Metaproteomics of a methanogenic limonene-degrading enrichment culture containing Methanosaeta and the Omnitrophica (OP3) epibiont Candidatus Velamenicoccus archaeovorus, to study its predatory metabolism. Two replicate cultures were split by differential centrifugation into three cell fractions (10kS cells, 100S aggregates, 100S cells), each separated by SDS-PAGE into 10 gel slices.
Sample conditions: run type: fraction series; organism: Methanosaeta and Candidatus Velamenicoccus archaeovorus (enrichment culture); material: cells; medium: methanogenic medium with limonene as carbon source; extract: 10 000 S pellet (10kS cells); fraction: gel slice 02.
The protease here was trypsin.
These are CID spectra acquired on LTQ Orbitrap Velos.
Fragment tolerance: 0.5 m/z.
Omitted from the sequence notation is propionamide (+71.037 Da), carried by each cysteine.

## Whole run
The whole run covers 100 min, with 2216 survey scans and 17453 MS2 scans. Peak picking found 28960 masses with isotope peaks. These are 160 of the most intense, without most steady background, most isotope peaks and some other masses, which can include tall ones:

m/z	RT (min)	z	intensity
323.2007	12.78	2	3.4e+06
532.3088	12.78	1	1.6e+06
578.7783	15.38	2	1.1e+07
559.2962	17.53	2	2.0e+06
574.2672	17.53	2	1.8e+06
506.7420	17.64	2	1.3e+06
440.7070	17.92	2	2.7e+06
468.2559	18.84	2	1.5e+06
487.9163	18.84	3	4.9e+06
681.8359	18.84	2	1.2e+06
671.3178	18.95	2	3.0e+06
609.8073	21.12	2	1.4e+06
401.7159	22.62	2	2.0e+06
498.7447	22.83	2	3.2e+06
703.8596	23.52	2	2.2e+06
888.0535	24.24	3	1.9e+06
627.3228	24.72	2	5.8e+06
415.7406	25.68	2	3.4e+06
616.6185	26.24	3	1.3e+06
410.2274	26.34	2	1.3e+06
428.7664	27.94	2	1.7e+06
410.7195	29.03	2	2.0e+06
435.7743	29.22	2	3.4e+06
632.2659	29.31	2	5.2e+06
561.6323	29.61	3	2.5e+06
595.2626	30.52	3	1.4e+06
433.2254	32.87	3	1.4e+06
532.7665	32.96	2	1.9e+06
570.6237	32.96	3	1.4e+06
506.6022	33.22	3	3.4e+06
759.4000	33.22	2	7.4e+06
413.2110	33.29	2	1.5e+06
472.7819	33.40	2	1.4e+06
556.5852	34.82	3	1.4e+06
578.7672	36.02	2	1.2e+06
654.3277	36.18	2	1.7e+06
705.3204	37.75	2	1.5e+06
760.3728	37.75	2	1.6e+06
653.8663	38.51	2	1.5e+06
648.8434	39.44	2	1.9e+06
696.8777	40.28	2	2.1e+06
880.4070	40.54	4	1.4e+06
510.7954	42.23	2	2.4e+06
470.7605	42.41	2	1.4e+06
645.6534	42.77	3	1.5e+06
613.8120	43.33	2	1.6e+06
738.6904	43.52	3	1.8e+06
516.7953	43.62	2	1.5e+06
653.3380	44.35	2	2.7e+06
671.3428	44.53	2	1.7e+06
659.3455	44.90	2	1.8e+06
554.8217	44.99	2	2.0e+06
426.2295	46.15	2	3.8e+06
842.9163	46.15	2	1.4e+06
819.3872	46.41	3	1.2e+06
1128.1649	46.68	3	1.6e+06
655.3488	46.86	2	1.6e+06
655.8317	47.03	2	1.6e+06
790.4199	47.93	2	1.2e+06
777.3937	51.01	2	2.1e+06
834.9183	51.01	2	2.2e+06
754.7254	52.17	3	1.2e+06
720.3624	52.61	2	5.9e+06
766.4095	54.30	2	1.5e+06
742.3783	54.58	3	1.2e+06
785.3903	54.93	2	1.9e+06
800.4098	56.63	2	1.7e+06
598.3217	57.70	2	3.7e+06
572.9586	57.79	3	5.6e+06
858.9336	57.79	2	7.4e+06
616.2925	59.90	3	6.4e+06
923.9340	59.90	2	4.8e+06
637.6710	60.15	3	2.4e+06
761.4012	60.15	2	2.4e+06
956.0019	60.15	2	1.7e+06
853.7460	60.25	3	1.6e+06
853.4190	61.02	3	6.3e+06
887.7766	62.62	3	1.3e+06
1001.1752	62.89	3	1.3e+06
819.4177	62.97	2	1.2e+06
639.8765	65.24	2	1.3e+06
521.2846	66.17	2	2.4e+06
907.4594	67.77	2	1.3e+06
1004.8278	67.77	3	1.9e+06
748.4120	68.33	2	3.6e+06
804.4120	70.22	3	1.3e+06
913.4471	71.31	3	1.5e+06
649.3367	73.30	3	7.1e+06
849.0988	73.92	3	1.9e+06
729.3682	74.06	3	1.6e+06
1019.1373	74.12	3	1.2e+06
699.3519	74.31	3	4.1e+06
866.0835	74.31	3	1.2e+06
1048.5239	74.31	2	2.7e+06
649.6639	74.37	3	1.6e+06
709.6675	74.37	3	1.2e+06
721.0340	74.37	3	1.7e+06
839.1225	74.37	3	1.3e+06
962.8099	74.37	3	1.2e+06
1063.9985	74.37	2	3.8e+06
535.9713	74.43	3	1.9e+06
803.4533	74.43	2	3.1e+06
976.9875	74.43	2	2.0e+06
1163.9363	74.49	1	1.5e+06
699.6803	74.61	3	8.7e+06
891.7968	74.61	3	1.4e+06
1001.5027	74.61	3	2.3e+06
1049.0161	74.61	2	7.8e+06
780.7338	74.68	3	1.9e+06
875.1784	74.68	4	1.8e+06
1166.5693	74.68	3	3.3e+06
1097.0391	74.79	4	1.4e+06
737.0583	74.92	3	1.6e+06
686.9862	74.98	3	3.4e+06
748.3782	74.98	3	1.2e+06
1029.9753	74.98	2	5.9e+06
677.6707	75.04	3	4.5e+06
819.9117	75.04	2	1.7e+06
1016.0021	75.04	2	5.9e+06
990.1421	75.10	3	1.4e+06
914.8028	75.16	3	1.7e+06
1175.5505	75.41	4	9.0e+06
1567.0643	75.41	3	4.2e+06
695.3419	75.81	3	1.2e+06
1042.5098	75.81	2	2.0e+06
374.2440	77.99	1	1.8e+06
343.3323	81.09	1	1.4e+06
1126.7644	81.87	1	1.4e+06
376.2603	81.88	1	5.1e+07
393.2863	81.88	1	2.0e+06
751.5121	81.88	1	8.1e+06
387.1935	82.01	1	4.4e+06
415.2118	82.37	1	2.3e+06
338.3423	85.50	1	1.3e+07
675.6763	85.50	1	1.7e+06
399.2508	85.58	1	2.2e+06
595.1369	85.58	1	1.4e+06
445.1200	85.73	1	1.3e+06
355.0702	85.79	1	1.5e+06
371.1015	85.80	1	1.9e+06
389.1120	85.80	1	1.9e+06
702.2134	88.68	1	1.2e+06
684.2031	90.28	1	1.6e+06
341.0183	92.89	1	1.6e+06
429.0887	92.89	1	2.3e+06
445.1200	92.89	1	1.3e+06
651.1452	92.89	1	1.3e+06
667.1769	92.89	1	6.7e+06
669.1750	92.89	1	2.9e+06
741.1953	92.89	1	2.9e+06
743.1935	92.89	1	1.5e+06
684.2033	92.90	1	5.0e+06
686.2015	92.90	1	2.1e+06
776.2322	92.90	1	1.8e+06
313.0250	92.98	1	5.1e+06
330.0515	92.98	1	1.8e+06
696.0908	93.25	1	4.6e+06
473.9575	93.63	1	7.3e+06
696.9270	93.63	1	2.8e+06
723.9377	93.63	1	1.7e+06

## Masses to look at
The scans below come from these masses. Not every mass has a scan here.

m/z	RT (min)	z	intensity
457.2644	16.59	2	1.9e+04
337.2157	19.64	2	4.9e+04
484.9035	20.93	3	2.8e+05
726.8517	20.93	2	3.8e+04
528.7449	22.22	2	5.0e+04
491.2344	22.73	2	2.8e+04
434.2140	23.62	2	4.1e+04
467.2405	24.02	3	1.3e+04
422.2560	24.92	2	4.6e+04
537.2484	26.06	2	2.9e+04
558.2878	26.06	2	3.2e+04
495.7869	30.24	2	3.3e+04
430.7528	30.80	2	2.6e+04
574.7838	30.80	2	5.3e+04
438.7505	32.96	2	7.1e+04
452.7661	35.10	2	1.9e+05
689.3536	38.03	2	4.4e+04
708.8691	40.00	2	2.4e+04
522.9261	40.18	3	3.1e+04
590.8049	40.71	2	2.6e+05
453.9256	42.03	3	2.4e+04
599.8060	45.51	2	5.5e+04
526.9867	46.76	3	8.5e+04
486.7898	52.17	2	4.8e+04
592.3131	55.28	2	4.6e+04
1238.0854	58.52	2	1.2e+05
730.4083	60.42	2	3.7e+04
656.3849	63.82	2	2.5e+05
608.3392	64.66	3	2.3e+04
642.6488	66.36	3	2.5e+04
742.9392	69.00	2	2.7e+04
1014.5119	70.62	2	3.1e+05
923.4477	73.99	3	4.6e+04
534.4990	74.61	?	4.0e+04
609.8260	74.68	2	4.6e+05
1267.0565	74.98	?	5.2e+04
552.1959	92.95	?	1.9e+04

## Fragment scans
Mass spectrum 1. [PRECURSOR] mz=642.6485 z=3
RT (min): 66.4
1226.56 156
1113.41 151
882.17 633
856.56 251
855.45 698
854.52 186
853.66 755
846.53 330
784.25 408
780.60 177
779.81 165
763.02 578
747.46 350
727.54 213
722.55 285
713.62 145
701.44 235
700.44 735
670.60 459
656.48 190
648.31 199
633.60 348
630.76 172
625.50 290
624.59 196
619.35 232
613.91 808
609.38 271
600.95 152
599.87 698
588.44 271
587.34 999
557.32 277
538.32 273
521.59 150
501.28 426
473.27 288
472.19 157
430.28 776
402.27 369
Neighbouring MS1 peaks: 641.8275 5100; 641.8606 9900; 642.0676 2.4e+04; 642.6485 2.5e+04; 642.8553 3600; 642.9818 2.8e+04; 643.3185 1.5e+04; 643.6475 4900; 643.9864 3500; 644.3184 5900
Assignments: 402.27 is y3, 473.27 is y4, 587.34 is y5, 700.44 is y6, 722.55 is y12^2, 779.81 is y13^2, 853.66 is y14^2, 882.17 is y15^2, 1113.41 is b9, 557.32 is b9^2, 1226.56 is b10, 613.91 is b10^2, 670.60 is b11^2, 727.54 is b12^2, 763.02 is b13^2, 713.62 is y12-H2O^2, 521.59 is b8^2 or y9-NH3^2, 588.44 is y5 iso1, 701.44 is y6 iso1
Shortlist: {"YGFDFHTCAILNAINR": 0.99}

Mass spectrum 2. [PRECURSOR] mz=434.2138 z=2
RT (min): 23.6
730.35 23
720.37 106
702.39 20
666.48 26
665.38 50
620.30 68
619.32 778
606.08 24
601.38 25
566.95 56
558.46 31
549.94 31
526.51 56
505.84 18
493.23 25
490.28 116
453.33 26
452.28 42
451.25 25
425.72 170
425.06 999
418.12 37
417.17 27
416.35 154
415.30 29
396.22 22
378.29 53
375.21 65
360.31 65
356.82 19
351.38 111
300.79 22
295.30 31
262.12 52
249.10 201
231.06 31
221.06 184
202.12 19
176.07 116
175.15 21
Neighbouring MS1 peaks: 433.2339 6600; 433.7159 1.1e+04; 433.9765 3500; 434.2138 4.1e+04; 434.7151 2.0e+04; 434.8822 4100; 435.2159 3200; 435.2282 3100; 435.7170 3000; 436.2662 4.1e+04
Assignments: 175.15 is y1, 262.12 is y2, 375.21 is y3, 490.28 is y4, 619.32 is y5, 720.37 is y6, 249.10 is b2, 378.29 is b3, 493.23 is b4, 601.38 is y5-H2O, 702.39 is y6-H2O, 231.06 is b2-H2O, 360.31 is b3-H2O, 221.06 is a2, 425.06 is p-H2O^2, 620.30 is y5 iso1
Shortlist: {"FTEDLSR": 0.99}

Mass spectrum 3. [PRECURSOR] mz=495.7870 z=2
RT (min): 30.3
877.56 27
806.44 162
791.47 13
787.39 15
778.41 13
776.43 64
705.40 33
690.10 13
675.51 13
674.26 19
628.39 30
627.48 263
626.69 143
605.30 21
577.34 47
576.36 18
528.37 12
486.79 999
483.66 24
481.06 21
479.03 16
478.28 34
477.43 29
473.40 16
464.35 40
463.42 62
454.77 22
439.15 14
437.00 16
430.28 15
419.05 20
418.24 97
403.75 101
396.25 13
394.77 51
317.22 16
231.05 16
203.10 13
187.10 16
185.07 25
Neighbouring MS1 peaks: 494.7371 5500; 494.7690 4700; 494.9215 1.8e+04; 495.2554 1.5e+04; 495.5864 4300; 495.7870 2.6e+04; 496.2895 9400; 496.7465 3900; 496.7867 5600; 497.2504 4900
Assignments: 577.34 is y5, 705.40 is y6, 806.44 is y7, 403.75 is y7^2, 877.56 is y8, 185.07 is b2, 486.79 is p-H2O^2
Shortlist: {"IATQLM[+15.9949]LGK": 0.99}

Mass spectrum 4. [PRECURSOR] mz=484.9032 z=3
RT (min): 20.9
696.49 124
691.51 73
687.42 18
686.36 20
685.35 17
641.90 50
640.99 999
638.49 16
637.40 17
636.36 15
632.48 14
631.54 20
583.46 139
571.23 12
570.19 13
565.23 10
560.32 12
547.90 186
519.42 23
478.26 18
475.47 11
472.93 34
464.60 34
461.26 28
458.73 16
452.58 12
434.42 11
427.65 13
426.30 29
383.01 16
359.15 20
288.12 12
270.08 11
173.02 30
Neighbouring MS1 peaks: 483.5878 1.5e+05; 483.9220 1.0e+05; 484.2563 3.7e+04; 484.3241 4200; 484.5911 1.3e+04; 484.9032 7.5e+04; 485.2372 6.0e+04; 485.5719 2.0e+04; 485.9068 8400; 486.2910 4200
Assignments: 631.54 is y6, 426.30 is y8^2, 519.42 is y10^2, 547.90 is y11^2, 583.46 is y12^2, 640.99 is y13^2, 691.51 is y14^2, 461.26 is y14^3, 173.02 is b2, 359.15 is b4
Shortlist: {"ATDAGADGYAGDIKK": 0.99}

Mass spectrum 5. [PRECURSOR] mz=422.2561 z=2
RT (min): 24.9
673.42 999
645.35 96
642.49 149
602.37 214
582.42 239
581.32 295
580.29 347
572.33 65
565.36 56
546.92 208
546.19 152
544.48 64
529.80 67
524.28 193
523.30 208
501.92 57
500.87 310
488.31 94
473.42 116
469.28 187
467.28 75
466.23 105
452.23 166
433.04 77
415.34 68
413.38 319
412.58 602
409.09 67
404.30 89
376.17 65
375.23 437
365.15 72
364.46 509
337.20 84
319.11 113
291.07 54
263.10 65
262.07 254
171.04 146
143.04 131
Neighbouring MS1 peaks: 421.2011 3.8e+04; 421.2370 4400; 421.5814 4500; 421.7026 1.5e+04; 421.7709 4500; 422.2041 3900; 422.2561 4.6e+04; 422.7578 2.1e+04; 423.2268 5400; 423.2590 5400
Assignments: 262.07 is y2, 375.23 is y3, 488.31 is y4, 602.37 is y5, 673.42 is y6, 337.20 is y6^2, 171.04 is b2, 469.28 is b5, 452.23 is b5-NH3, 565.36 is b6-NH3, 143.04 is a2, 376.17 is y3 iso1
Shortlist: {"AVANIISR": 0.99}

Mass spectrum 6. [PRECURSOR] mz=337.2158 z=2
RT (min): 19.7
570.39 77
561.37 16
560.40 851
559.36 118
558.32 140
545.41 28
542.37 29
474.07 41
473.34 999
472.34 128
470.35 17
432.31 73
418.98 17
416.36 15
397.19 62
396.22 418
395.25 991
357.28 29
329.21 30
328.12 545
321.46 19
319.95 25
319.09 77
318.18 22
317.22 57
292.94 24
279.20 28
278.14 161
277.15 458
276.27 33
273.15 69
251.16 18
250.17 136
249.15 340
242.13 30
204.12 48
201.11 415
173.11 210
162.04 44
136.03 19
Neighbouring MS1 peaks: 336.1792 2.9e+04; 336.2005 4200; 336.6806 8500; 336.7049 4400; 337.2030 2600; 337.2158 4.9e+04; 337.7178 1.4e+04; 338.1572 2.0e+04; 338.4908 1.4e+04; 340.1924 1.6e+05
Assignments: 204.12 is y2, 317.22 is y3, 473.34 is y5, 560.40 is y6, 201.11 is b2, 357.28 is b4, 470.35 is b5, 542.37 is y6-H2O, 173.11 is a2, 328.12 is p-H2O^2, 561.37 is y6 iso1
Shortlist: {"ISGVLGK": 0.98}

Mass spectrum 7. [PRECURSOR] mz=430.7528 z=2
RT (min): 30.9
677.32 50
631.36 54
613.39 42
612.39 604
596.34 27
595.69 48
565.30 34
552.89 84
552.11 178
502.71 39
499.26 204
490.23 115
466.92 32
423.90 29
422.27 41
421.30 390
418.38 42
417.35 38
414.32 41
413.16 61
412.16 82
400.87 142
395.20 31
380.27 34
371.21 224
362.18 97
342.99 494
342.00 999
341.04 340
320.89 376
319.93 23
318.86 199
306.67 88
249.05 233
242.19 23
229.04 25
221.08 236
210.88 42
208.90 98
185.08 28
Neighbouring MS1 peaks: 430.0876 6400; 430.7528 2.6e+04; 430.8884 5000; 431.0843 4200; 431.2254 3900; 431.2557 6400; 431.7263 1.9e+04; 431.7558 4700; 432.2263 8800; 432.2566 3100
Assignments: 371.21 is y3, 499.26 is y4, 612.39 is y5, 306.67 is y5^2, 380.27 is y6^2, 249.05 is b2, 362.18 is b3, 490.23 is b4, 221.08 is a2, 421.30 is p-H2O^2, 613.39 is y5 iso1
Shortlist: {"TFLQPVR": 0.95}

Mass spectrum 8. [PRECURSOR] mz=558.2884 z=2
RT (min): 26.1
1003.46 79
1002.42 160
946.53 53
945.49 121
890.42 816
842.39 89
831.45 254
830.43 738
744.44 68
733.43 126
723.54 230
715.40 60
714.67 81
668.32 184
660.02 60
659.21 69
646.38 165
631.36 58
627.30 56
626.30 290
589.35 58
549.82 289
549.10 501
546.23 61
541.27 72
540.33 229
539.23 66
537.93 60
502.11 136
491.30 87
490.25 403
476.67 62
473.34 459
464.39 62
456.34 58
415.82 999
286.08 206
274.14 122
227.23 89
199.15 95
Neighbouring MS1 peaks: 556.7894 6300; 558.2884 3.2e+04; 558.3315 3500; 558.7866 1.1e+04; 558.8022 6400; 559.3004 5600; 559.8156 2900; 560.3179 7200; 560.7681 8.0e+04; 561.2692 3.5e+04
Assignments: 274.14 is y2, 490.25 is y4, 589.35 is y5, 646.38 is y6, 733.43 is y7, 830.43 is y8, 415.82 is y8^2, 945.49 is y9, 473.34 is y9^2, 1002.42 is y10, 286.08 is b3, 626.30 is b7, 842.39 is b9, 715.40 is y7-H2O, 464.39 is y9-H2O^2, 549.10 is p-H2O^2, 491.30 is y4 iso1, 627.30 is b7 iso1, 831.45 is y8 iso1, 946.53 is y9 iso1, 1003.46 is y10 iso1
Shortlist: {"IGDPSGVSEVR": 0.99}

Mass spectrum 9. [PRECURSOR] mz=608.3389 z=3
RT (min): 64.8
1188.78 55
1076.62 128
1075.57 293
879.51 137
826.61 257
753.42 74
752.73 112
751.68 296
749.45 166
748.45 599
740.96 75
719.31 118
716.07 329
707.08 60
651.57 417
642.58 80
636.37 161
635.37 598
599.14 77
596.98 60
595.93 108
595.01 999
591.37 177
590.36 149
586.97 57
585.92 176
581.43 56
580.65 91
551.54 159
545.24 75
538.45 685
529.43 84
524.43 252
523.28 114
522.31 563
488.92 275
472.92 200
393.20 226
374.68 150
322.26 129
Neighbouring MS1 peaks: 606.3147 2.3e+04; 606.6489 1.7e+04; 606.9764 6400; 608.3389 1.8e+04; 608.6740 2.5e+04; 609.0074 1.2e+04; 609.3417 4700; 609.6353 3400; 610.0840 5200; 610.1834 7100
Assignments: 322.26 is y2, 393.20 is y3, 522.31 is y4, 748.45 is y6, 374.68 is y6^2, 472.92 is y8^2, 879.51 is b8, 488.92 is b9^2, 1075.57 is b10, 538.45 is b10^2, 651.57 is b12^2, 716.07 is b13^2, 751.68 is b14^2, 529.43 is b10-H2O^2, 642.58 is b12-H2O^2, 707.08 is b13-H2O^2, 585.92 is b11-H2O^2 or y10-H2O^2, 595.01 is y10^2 or b11^2, 635.37 is y5 or b6, 523.28 is y4 iso1, 749.45 is y6 iso1, 1076.62 is b10 iso1
Shortlist: {"ILAHLSEDPVLLEAFR": 0.99}

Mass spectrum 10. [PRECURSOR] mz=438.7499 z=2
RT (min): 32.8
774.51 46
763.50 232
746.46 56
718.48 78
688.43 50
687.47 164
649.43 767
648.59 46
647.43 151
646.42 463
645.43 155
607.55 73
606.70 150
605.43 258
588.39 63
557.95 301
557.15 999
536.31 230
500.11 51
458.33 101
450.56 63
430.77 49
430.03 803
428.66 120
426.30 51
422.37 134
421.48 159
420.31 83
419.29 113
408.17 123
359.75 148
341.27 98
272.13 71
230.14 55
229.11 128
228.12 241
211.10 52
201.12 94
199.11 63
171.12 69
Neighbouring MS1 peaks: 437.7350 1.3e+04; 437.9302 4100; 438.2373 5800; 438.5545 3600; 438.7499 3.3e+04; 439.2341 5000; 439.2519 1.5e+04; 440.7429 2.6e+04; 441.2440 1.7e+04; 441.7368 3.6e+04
Assignments: 408.17 is y3, 536.31 is y4, 649.43 is y5, 763.50 is y6, 228.12 is b2, 341.27 is b3, 746.46 is y6-NH3, 211.10 is b2-NH3, 430.03 is p-H2O^2
Shortlist: {"INLQNFK": 0.98}

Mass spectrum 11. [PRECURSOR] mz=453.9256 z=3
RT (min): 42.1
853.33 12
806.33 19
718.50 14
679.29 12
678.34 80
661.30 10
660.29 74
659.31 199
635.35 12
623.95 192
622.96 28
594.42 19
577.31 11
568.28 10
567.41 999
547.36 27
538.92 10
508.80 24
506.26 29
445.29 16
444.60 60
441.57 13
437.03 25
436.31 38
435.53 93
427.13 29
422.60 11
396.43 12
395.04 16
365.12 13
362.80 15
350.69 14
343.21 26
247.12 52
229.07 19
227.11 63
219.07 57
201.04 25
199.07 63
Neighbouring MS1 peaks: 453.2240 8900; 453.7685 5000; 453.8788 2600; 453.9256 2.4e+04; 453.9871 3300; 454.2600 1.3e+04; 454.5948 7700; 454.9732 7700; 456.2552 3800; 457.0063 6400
Assignments: none made
Shortlist: unknown

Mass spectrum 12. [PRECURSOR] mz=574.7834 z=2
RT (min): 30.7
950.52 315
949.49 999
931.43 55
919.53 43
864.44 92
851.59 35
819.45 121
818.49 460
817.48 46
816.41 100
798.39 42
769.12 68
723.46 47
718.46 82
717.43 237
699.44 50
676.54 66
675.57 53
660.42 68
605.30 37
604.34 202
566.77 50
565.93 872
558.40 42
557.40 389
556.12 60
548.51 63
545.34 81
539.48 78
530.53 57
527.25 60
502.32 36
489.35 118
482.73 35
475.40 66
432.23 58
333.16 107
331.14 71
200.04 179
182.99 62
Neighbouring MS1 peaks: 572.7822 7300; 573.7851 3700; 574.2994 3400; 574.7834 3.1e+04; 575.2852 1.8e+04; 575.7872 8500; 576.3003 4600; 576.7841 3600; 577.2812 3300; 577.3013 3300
Assignments: 333.16 is y3, 489.35 is y5, 604.34 is y6, 717.43 is y7, 818.49 is y8, 949.49 is y9, 475.40 is y9^2, 539.48 is y10^2, 200.04 is b2, 331.14 is b3, 545.34 is b5, 660.42 is b6, 816.41 is b8, 931.43 is y9-H2O, 182.99 is b2-NH3, 527.25 is b5-H2O, 798.39 is b8-H2O, 565.93 is p-H2O^2, 605.30 is y6 iso1, 718.46 is y7 iso1, 817.48 is b8 iso1, 819.45 is y8 iso1, 950.52 is y9 iso1
Shortlist: {"AQMTLDGVGEK": 0.99}

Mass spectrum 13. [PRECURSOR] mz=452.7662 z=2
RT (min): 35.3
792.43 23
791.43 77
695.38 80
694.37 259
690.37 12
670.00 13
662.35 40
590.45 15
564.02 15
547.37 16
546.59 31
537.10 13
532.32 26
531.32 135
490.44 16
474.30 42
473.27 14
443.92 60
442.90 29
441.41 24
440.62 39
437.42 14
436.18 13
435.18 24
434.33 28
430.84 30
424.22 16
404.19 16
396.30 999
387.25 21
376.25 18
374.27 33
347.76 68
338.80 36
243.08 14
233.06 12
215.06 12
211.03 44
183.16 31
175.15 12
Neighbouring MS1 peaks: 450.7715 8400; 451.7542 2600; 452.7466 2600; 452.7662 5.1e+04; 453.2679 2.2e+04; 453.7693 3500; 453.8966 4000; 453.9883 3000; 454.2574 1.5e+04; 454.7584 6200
Assignments: 175.15 is y1, 387.25 is y3, 474.30 is y4, 531.32 is y5, 694.37 is y6, 347.76 is y6^2, 791.43 is y7, 396.30 is y7^2, 211.03 is b2, 374.27 is b3, 183.16 is a2, 443.92 is p-H2O^2, 532.32 is y5 iso1, 695.38 is y6 iso1, 792.43 is y7 iso1
Shortlist: {"LPYGSVLR": 0.99}

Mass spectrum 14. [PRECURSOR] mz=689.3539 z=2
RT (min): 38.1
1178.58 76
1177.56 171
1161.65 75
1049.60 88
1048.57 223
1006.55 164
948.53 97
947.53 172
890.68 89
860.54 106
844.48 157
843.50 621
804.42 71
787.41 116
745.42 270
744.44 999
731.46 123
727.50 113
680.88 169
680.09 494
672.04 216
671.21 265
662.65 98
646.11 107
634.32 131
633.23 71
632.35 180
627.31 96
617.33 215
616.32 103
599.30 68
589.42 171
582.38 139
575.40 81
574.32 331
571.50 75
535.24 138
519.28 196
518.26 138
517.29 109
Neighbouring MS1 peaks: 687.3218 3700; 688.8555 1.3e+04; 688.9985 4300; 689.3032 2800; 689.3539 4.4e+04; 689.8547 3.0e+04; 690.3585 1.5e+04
Assignments: 574.32 is y5, 744.44 is y7, 843.50 is y8, 1006.55 is y9, 1177.56 is y11, 589.42 is y11^2, 646.11 is y12^2, 535.24 is b5, 634.32 is b6, 804.42 is b8, 517.29 is b5-H2O, 518.26 is b5-NH3, 616.32 is b6-H2O, 617.33 is b6-NH3, 787.41 is b8-NH3, 680.09 is p-H2O^2, 575.40 is y5 iso1, 745.42 is y7 iso1, 844.48 is y8 iso1, 1178.58 is y11 iso1
Shortlist: {"SLGNYVGINESPK": 0.99}

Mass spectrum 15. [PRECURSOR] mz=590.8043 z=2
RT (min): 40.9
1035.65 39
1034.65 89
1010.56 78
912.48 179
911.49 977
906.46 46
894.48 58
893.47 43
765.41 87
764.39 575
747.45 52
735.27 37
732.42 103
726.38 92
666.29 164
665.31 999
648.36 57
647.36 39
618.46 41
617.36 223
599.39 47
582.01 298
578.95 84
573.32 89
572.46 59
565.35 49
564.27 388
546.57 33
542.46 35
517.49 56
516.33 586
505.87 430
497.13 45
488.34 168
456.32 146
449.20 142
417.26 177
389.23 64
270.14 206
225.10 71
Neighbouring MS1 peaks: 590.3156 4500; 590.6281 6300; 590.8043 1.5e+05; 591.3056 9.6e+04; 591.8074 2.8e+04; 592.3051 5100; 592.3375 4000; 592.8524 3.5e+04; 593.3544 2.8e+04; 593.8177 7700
Assignments: 449.20 is y3, 564.27 is y4, 665.31 is y5, 764.39 is y6, 911.49 is y7, 456.32 is y7^2, 1010.56 is y8, 505.87 is y8^2, 270.14 is b3, 417.26 is b4, 516.33 is b5, 617.36 is b6, 732.42 is b7, 906.46 is b8, 1034.65 is b9, 647.36 is y5-H2O, 648.36 is y5-NH3, 747.45 is y6-NH3, 893.47 is y7-H2O, 894.48 is y7-NH3, 599.39 is b6-H2O, 389.23 is a4, 488.34 is a5, 582.01 is p-H2O^2, 517.49 is b5 iso1, 565.35 is y4 iso1, 618.46 is b6 iso1, 666.29 is y5 iso1, 765.41 is y6 iso1, 912.48 is y7 iso1, 1035.65 is b9 iso1
Shortlist: {"GLVFVTDCQK": 0.99}

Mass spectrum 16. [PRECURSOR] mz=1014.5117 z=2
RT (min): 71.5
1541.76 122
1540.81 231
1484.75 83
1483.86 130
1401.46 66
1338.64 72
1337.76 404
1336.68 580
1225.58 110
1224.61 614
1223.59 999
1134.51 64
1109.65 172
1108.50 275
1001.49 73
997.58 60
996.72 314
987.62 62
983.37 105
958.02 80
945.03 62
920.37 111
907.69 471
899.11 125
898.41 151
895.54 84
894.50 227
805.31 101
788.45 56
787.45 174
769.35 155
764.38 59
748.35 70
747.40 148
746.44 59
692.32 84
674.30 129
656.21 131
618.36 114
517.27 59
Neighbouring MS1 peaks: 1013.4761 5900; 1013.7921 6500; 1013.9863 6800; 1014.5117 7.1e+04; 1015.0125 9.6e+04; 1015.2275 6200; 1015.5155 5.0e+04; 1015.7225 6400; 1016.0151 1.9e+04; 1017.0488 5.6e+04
Assignments: none made
Shortlist: none found

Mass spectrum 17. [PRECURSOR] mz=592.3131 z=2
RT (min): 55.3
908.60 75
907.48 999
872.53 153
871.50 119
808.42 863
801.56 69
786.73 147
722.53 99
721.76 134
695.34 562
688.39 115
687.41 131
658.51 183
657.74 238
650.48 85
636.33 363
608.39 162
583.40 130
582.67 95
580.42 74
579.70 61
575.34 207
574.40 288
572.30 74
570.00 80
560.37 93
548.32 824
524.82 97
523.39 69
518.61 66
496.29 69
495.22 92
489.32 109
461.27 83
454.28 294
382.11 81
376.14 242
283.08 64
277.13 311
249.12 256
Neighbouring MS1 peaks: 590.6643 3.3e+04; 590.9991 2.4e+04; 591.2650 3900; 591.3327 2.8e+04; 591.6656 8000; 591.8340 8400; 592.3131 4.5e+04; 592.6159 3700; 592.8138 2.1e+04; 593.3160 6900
Assignments: 548.32 is y4, 695.34 is y5, 808.42 is y6, 907.48 is y7, 454.28 is y7^2, 277.13 is b2, 376.14 is b3, 489.32 is b4, 636.33 is b5, 249.12 is a2, 608.39 is a5, 583.40 is p-H2O^2, 908.60 is y7 iso1
Shortlist: {"YLVLM[+15.9949]PFER": 0.99}

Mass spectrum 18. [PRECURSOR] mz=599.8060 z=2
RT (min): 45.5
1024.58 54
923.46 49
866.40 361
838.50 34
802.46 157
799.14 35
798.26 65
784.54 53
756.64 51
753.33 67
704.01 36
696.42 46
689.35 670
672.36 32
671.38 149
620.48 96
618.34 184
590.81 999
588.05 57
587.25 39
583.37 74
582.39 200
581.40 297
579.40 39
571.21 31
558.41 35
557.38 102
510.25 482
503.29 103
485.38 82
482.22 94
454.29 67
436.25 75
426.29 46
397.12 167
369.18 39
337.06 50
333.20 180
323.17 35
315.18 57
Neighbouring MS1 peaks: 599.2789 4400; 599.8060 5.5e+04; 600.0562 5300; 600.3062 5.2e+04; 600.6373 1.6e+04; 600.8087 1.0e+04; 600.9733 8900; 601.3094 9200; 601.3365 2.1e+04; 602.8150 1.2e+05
Assignments: 333.20 is y3, 503.29 is y5, 618.34 is y6, 689.35 is y7, 802.46 is y8, 397.12 is b4, 510.25 is b5, 581.40 is b6, 696.42 is b7, 753.33 is b8, 866.40 is b9, 923.46 is b10, 1024.58 is b11, 315.18 is y3-H2O, 485.38 is y5-H2O, 671.38 is y7-H2O, 784.54 is y8-H2O, 369.18 is a4, 482.22 is a5, 838.50 is a9, 590.81 is p-H2O^2
Shortlist: {"[-17.0265]-QGEVIADGIGTR": 0.99}

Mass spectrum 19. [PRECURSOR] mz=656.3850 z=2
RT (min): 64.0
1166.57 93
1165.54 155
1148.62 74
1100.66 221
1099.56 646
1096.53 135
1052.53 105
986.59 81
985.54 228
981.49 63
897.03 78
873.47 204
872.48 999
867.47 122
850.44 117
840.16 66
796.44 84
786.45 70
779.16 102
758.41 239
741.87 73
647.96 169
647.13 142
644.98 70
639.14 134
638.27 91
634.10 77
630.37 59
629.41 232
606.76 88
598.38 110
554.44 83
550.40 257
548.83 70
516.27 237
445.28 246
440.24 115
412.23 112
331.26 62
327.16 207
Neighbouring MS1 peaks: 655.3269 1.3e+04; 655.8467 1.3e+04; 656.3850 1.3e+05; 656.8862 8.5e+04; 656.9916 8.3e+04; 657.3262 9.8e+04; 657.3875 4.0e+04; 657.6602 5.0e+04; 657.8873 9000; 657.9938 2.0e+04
Assignments: 331.26 is y3, 445.28 is y4, 516.27 is y5, 629.41 is y6, 758.41 is y7, 872.48 is y8, 985.54 is y9, 1099.56 is y10, 550.40 is y10^2, 606.76 is y11^2, 327.16 is b3, 440.24 is b4, 554.44 is b5, 796.44 is b7, 867.47 is b8, 981.49 is b9, 1052.53 is b10, 1165.54 is b11, 850.44 is b8-NH3, 1148.62 is b11-NH3, 412.23 is a4, 630.37 is y6 iso1, 873.47 is y8 iso1, 986.59 is y9 iso1, 1100.66 is y10 iso1, 1166.57 is b11 iso1
Shortlist: {"VLNINELANALK": 0.99}

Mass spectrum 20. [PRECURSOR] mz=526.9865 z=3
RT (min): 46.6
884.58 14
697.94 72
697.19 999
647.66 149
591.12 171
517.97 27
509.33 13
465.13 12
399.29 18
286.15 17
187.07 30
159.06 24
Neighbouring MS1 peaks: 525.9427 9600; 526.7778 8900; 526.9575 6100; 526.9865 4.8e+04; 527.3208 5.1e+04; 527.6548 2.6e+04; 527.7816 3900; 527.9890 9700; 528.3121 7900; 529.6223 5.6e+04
Assignments: 591.12 is y11^2, 647.66 is y12^2, 697.19 is y13^2, 187.07 is b2, 286.15 is b3, 399.29 is b4, 159.06 is a2
Shortlist: {"SVVLPGEALEVKPIK": 0.60, "none of these": 0.40}

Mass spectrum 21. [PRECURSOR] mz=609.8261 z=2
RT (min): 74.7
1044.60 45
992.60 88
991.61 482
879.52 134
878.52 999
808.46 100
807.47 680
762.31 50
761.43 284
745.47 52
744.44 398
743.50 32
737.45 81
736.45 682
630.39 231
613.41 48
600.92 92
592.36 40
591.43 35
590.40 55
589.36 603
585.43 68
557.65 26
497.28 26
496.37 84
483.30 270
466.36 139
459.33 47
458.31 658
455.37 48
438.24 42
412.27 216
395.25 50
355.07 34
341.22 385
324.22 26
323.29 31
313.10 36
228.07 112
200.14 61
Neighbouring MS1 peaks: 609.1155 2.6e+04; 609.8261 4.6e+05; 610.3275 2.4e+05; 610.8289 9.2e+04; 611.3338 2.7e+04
Assignments: 458.31 is y3, 589.36 is y4, 736.45 is y5, 807.47 is y6, 878.52 is y7, 991.61 is y8, 496.37 is y8^2, 228.07 is b2, 341.22 is b3, 412.27 is b4, 483.30 is b5, 630.39 is b6, 761.43 is b7, 1044.60 is b9, 323.29 is b3-H2O, 395.25 is b4-NH3, 466.36 is b5-NH3, 613.41 is b6-NH3, 743.50 is b7-H2O, 744.44 is b7-NH3, 200.14 is a2, 455.37 is a5, 600.92 is p-H2O^2, 459.33 is y3 iso1, 590.40 is y4 iso1, 737.45 is y5 iso1, 745.47 is b7-NH3 iso1, 762.31 is b7 iso1, 808.46 is y6 iso1, 879.52 is y7 iso1, 992.60 is y8 iso1
Shortlist: {"NLLAAFMPWR": 0.99}

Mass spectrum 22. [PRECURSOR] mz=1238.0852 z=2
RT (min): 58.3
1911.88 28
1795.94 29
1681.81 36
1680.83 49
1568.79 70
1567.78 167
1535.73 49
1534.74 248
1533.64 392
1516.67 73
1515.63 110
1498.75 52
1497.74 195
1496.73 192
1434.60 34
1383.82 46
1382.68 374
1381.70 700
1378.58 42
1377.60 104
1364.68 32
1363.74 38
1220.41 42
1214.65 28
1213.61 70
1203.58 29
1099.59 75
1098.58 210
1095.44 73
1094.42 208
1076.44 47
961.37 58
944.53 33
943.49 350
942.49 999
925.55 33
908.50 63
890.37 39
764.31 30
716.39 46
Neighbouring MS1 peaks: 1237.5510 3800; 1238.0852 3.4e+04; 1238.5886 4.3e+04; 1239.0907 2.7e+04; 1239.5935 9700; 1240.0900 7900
Assignments: none made
Shortlist: unidentified

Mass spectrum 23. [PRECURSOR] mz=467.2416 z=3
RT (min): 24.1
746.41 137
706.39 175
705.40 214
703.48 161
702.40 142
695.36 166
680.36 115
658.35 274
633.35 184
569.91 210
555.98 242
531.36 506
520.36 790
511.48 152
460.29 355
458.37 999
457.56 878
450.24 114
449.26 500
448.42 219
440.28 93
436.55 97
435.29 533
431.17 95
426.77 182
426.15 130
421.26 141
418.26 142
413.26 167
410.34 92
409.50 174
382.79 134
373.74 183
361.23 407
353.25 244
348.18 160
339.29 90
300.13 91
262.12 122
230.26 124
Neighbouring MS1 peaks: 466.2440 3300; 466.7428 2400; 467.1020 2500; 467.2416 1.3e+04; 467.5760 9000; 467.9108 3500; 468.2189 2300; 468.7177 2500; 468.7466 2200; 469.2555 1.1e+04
Assignments: 262.12 is y2, 361.23 is y3, 460.29 is y4, 531.36 is y5, 705.40 is y6, 353.25 is y6^2, 695.36 is b7, 348.18 is b7^2, 435.29 is b8^2, 520.36 is b10^2, 569.91 is b11^2, 339.29 is b7-H2O^2 or a3
Shortlist: {"THQGSALCAVVSR": 0.99}

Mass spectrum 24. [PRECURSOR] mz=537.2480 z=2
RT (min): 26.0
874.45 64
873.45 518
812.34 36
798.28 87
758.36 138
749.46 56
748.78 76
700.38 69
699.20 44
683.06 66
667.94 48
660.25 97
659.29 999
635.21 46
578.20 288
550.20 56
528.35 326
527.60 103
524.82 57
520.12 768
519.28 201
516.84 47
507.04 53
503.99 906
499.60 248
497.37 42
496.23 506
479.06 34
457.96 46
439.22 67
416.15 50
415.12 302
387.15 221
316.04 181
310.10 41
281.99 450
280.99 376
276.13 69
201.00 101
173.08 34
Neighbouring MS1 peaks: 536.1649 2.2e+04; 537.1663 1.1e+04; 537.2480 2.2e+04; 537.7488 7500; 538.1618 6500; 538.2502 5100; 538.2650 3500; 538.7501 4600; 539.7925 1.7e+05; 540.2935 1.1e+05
Assignments: 276.13 is y2, 439.22 is y3, 496.23 is y4, 659.29 is y5, 758.36 is y6, 873.45 is y7, 201.00 is b2, 316.04 is b3, 415.12 is b4, 578.20 is b5, 635.21 is b6, 798.28 is b7, 173.08 is a2, 387.15 is a4, 550.20 is a5, 528.35 is p-H2O^2, 416.15 is b4 iso1, 497.37 is y4 iso1, 660.25 is y5 iso1, 874.45 is y7 iso1
Shortlist: {"AEDVYGYTR": 0.99}

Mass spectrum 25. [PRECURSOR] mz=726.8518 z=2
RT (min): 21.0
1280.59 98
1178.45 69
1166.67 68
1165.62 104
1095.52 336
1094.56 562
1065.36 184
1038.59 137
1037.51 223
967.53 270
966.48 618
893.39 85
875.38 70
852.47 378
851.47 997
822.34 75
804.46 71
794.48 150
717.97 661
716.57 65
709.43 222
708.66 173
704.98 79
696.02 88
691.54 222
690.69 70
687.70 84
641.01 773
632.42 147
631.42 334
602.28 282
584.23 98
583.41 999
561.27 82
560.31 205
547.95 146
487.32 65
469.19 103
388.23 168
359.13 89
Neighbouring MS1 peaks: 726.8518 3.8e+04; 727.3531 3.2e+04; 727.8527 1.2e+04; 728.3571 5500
Same neutral mass as scan 4, in a different charge state and at about the same time. The peaks in common include scan 4's b4, y6, y11^2, y12^2, y13^2 and y14^2.
Assignments: 388.23 is y3, 560.31 is y5, 631.42 is y6, 794.48 is y7, 851.47 is y8, 966.48 is y9, 1037.51 is y10, 1094.56 is y11, 547.95 is y11^2, 1165.62 is y12, 583.41 is y12^2, 1280.59 is y13, 641.01 is y13^2, 691.54 is y14^2, 359.13 is b4, 487.32 is b6, 602.28 is b7, 822.34 is b9, 893.39 is b10, 1065.36 is b12, 1178.45 is b13, 469.19 is b6-H2O, 804.46 is b9-H2O, 875.38 is b10-H2O, 717.97 is p-H2O^2, 561.27 is y5 iso1, 632.42 is y6 iso1, 852.47 is y8 iso1, 967.53 is y9 iso1, 1038.59 is y10 iso1, 1095.52 is y11 iso1, 1166.67 is y12 iso1
Shortlist: {"ATDAGADGYAGDIKK": 0.99}

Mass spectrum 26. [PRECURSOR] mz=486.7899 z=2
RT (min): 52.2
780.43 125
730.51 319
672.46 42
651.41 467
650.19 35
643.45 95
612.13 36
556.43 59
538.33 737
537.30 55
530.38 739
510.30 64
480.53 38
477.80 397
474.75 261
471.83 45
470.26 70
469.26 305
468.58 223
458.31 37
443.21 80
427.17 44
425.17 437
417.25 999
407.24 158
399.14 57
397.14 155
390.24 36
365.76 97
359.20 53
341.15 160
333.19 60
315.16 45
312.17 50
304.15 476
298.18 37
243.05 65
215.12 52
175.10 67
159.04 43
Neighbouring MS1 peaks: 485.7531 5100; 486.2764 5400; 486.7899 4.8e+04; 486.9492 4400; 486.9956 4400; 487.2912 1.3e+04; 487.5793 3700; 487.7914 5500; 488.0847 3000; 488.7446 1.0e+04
Assignments: 175.10 is y1, 304.15 is y2, 417.25 is y3, 530.38 is y4, 643.45 is y5, 730.51 is y6, 365.76 is y6^2, 243.05 is b2, 443.21 is b4, 556.43 is b5, 312.17 is b3-H2O, 425.17 is b4-H2O, 538.33 is b5-H2O, 651.41 is b6-H2O, 780.43 is b7-H2O, 215.12 is a2, 477.80 is p-H2O^2
Shortlist: {"ELSLLLER": 0.99}

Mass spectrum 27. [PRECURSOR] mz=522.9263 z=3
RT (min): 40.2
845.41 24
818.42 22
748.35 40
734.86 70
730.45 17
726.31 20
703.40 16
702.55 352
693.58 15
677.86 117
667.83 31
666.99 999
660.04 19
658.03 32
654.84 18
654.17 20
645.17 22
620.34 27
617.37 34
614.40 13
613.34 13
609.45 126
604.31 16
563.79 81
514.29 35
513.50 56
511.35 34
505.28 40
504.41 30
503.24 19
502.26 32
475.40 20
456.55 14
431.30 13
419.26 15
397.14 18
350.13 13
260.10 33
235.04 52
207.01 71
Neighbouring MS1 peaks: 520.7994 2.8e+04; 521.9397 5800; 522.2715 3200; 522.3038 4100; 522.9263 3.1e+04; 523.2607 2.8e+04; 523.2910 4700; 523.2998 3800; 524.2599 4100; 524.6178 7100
Assignments: 260.10 is y2, 502.26 is y4, 617.37 is y5, 845.41 is y7, 609.45 is y10^2, 666.99 is y11^2, 702.55 is y12^2, 235.04 is b2, 350.13 is b3, 654.17 is b11^2, 207.01 is a2
Shortlist: {"YADSREDLDLEIK": 0.99}

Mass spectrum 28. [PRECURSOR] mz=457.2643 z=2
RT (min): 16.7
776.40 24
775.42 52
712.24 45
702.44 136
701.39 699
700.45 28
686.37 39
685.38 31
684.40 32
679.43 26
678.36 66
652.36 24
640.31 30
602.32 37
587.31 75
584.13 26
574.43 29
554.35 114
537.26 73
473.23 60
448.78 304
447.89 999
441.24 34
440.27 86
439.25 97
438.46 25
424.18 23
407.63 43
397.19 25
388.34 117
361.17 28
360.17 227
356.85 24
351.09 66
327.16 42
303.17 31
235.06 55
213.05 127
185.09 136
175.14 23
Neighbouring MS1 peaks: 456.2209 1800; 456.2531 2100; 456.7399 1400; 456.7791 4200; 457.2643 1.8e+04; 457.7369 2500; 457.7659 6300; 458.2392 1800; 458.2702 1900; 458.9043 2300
Assignments: 175.14 is y1, 303.17 is y2, 360.17 is y3, 473.23 is y4, 587.31 is y5, 701.39 is y6, 213.05 is b2, 327.16 is b3, 441.24 is b4, 554.35 is b5, 684.40 is y6-NH3, 424.18 is b4-NH3, 537.26 is b5-NH3, 185.09 is a2, 447.89 is p-H2O^2, 361.17 is y3 iso1, 702.44 is y6 iso1
Shortlist: {"VINNLGQR": 0.99}

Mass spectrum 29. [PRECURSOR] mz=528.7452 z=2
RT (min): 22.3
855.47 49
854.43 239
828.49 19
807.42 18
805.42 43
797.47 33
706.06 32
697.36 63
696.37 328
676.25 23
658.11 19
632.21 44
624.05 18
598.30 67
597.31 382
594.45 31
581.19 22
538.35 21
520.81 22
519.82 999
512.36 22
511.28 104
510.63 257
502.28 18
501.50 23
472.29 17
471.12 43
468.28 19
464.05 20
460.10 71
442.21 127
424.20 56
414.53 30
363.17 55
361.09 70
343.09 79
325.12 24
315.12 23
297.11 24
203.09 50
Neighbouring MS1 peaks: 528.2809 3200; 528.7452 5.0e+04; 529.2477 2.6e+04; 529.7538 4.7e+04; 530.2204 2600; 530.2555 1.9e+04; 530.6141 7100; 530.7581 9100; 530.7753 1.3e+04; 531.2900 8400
Assignments: 363.17 is y3, 597.31 is y5, 696.37 is y6, 797.47 is y7, 854.43 is y8, 203.09 is b2, 361.09 is b4, 460.10 is b5, 343.09 is b4-H2O, 442.21 is b5-H2O, 676.25 is b7-H2O, 519.82 is p-H2O^2, 598.30 is y5 iso1, 697.36 is y6 iso1, 855.47 is y8 iso1
Shortlist: {"SDGTVSFSEK": 0.99}

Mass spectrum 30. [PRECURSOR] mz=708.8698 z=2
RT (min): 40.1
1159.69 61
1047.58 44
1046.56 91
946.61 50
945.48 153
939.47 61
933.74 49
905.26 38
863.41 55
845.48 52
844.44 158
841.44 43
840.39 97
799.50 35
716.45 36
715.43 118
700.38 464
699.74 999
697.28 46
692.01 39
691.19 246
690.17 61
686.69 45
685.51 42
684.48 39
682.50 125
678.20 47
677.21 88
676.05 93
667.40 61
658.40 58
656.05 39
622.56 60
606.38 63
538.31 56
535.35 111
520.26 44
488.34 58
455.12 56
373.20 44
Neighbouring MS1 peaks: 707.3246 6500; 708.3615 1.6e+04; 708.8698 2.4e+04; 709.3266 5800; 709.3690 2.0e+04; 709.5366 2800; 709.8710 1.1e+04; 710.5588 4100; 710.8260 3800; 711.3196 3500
Assignments: 373.20 is y3, 488.34 is y4, 658.40 is y6, 715.43 is y7, 844.44 is y8, 945.48 is y9, 1046.56 is y10, 1159.69 is y11, 455.12 is b4-NH3, 684.48 is b6-H2O, 799.50 is b8-NH3, 699.74 is p-H2O^2, 716.45 is y7 iso1, 845.48 is y8 iso1, 946.61 is y9 iso1, 1047.58 is y10 iso1
Shortlist: {"QELTTEGGLDVVR": 0.99}

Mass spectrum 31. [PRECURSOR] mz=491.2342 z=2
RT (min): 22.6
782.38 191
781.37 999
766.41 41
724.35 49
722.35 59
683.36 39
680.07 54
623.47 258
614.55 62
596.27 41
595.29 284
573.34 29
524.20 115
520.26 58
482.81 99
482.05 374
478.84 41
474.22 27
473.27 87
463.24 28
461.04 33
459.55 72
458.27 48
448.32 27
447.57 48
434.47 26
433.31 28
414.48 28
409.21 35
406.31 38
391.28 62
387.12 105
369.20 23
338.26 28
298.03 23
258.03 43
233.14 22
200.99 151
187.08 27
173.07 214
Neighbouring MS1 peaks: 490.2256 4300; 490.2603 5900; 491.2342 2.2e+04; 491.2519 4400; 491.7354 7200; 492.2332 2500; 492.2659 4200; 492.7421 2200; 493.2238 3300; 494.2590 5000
Assignments: 338.26 is y2, 409.21 is y3, 524.20 is y4, 595.29 is y5, 724.35 is y6, 781.37 is y7, 200.99 is b2, 258.03 is b3, 387.12 is b4, 458.27 is b5, 573.34 is b6, 369.20 is b4-H2O, 173.07 is a2, 482.05 is p-H2O^2, 596.27 is y5 iso1, 782.38 is y7 iso1
Shortlist: {"SLGEADAYR": 0.99}

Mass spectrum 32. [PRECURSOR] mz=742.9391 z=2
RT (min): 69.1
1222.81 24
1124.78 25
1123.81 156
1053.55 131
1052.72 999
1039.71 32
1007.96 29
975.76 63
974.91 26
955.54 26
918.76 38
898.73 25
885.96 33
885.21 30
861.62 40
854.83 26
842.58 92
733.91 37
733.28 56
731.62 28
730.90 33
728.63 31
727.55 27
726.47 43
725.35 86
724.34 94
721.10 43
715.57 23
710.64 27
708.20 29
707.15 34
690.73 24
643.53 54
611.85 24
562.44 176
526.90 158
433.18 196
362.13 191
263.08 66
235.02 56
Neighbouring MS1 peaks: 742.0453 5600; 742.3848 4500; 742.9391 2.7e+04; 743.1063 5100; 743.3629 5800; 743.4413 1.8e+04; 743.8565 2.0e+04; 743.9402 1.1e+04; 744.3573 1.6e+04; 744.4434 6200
Assignments: 842.58 is y8, 955.54 is y9, 1052.72 is y10, 526.90 is y10^2, 1123.81 is y11, 562.44 is y11^2, 1222.81 is y12, 611.85 is y12^2, 263.08 is b2, 362.13 is b3, 433.18 is b4, 643.53 is b6, 1039.71 is b10, 724.34 is y7-NH3, 235.02 is a2, 733.91 is p-H2O^2, 1053.55 is y10 iso1, 1124.78 is y11 iso1
Shortlist: {"DFVAPLTPVVSVIK": 0.90}

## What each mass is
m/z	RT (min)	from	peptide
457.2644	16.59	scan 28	VINNLGQR
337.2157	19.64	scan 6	ISGVLGK
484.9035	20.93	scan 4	ATDAGADGYAGDIKK
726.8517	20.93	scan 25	ATDAGADGYAGDIKK
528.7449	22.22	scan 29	SDGTVSFSEK
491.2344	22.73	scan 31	SLGEADAYR
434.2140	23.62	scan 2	FTEDLSR
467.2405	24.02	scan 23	THQGSALCAVVSR
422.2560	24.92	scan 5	AVANIISR
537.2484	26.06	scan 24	AEDVYGYTR
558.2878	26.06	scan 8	IGDPSGVSEVR
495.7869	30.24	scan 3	IATQLM[+15.9949]LGK
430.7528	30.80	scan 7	TFLQPVR
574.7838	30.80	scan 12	AQMTLDGVGEK
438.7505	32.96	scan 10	INLQNFK
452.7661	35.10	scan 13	LPYGSVLR
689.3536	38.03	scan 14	SLGNYVGINESPK
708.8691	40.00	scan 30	QELTTEGGLDVVR
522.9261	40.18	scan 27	YADSREDLDLEIK
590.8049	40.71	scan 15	GLVFVTDCQK
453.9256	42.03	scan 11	unknown
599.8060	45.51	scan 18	[-17.0265]-QGEVIADGIGTR
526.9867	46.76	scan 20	SVVLPGEALEVKPIK (uncertain)
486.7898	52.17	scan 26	ELSLLLER
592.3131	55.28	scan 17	YLVLM[+15.9949]PFER
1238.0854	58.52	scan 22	unknown
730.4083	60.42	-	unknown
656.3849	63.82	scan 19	VLNINELANALK
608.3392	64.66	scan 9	ILAHLSEDPVLLEAFR
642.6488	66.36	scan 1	YGFDFHTCAILNAINR
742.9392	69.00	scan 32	DFVAPLTPVVSVIK
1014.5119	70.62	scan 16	unknown
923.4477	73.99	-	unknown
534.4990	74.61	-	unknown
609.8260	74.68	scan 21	NLLAAFMPWR
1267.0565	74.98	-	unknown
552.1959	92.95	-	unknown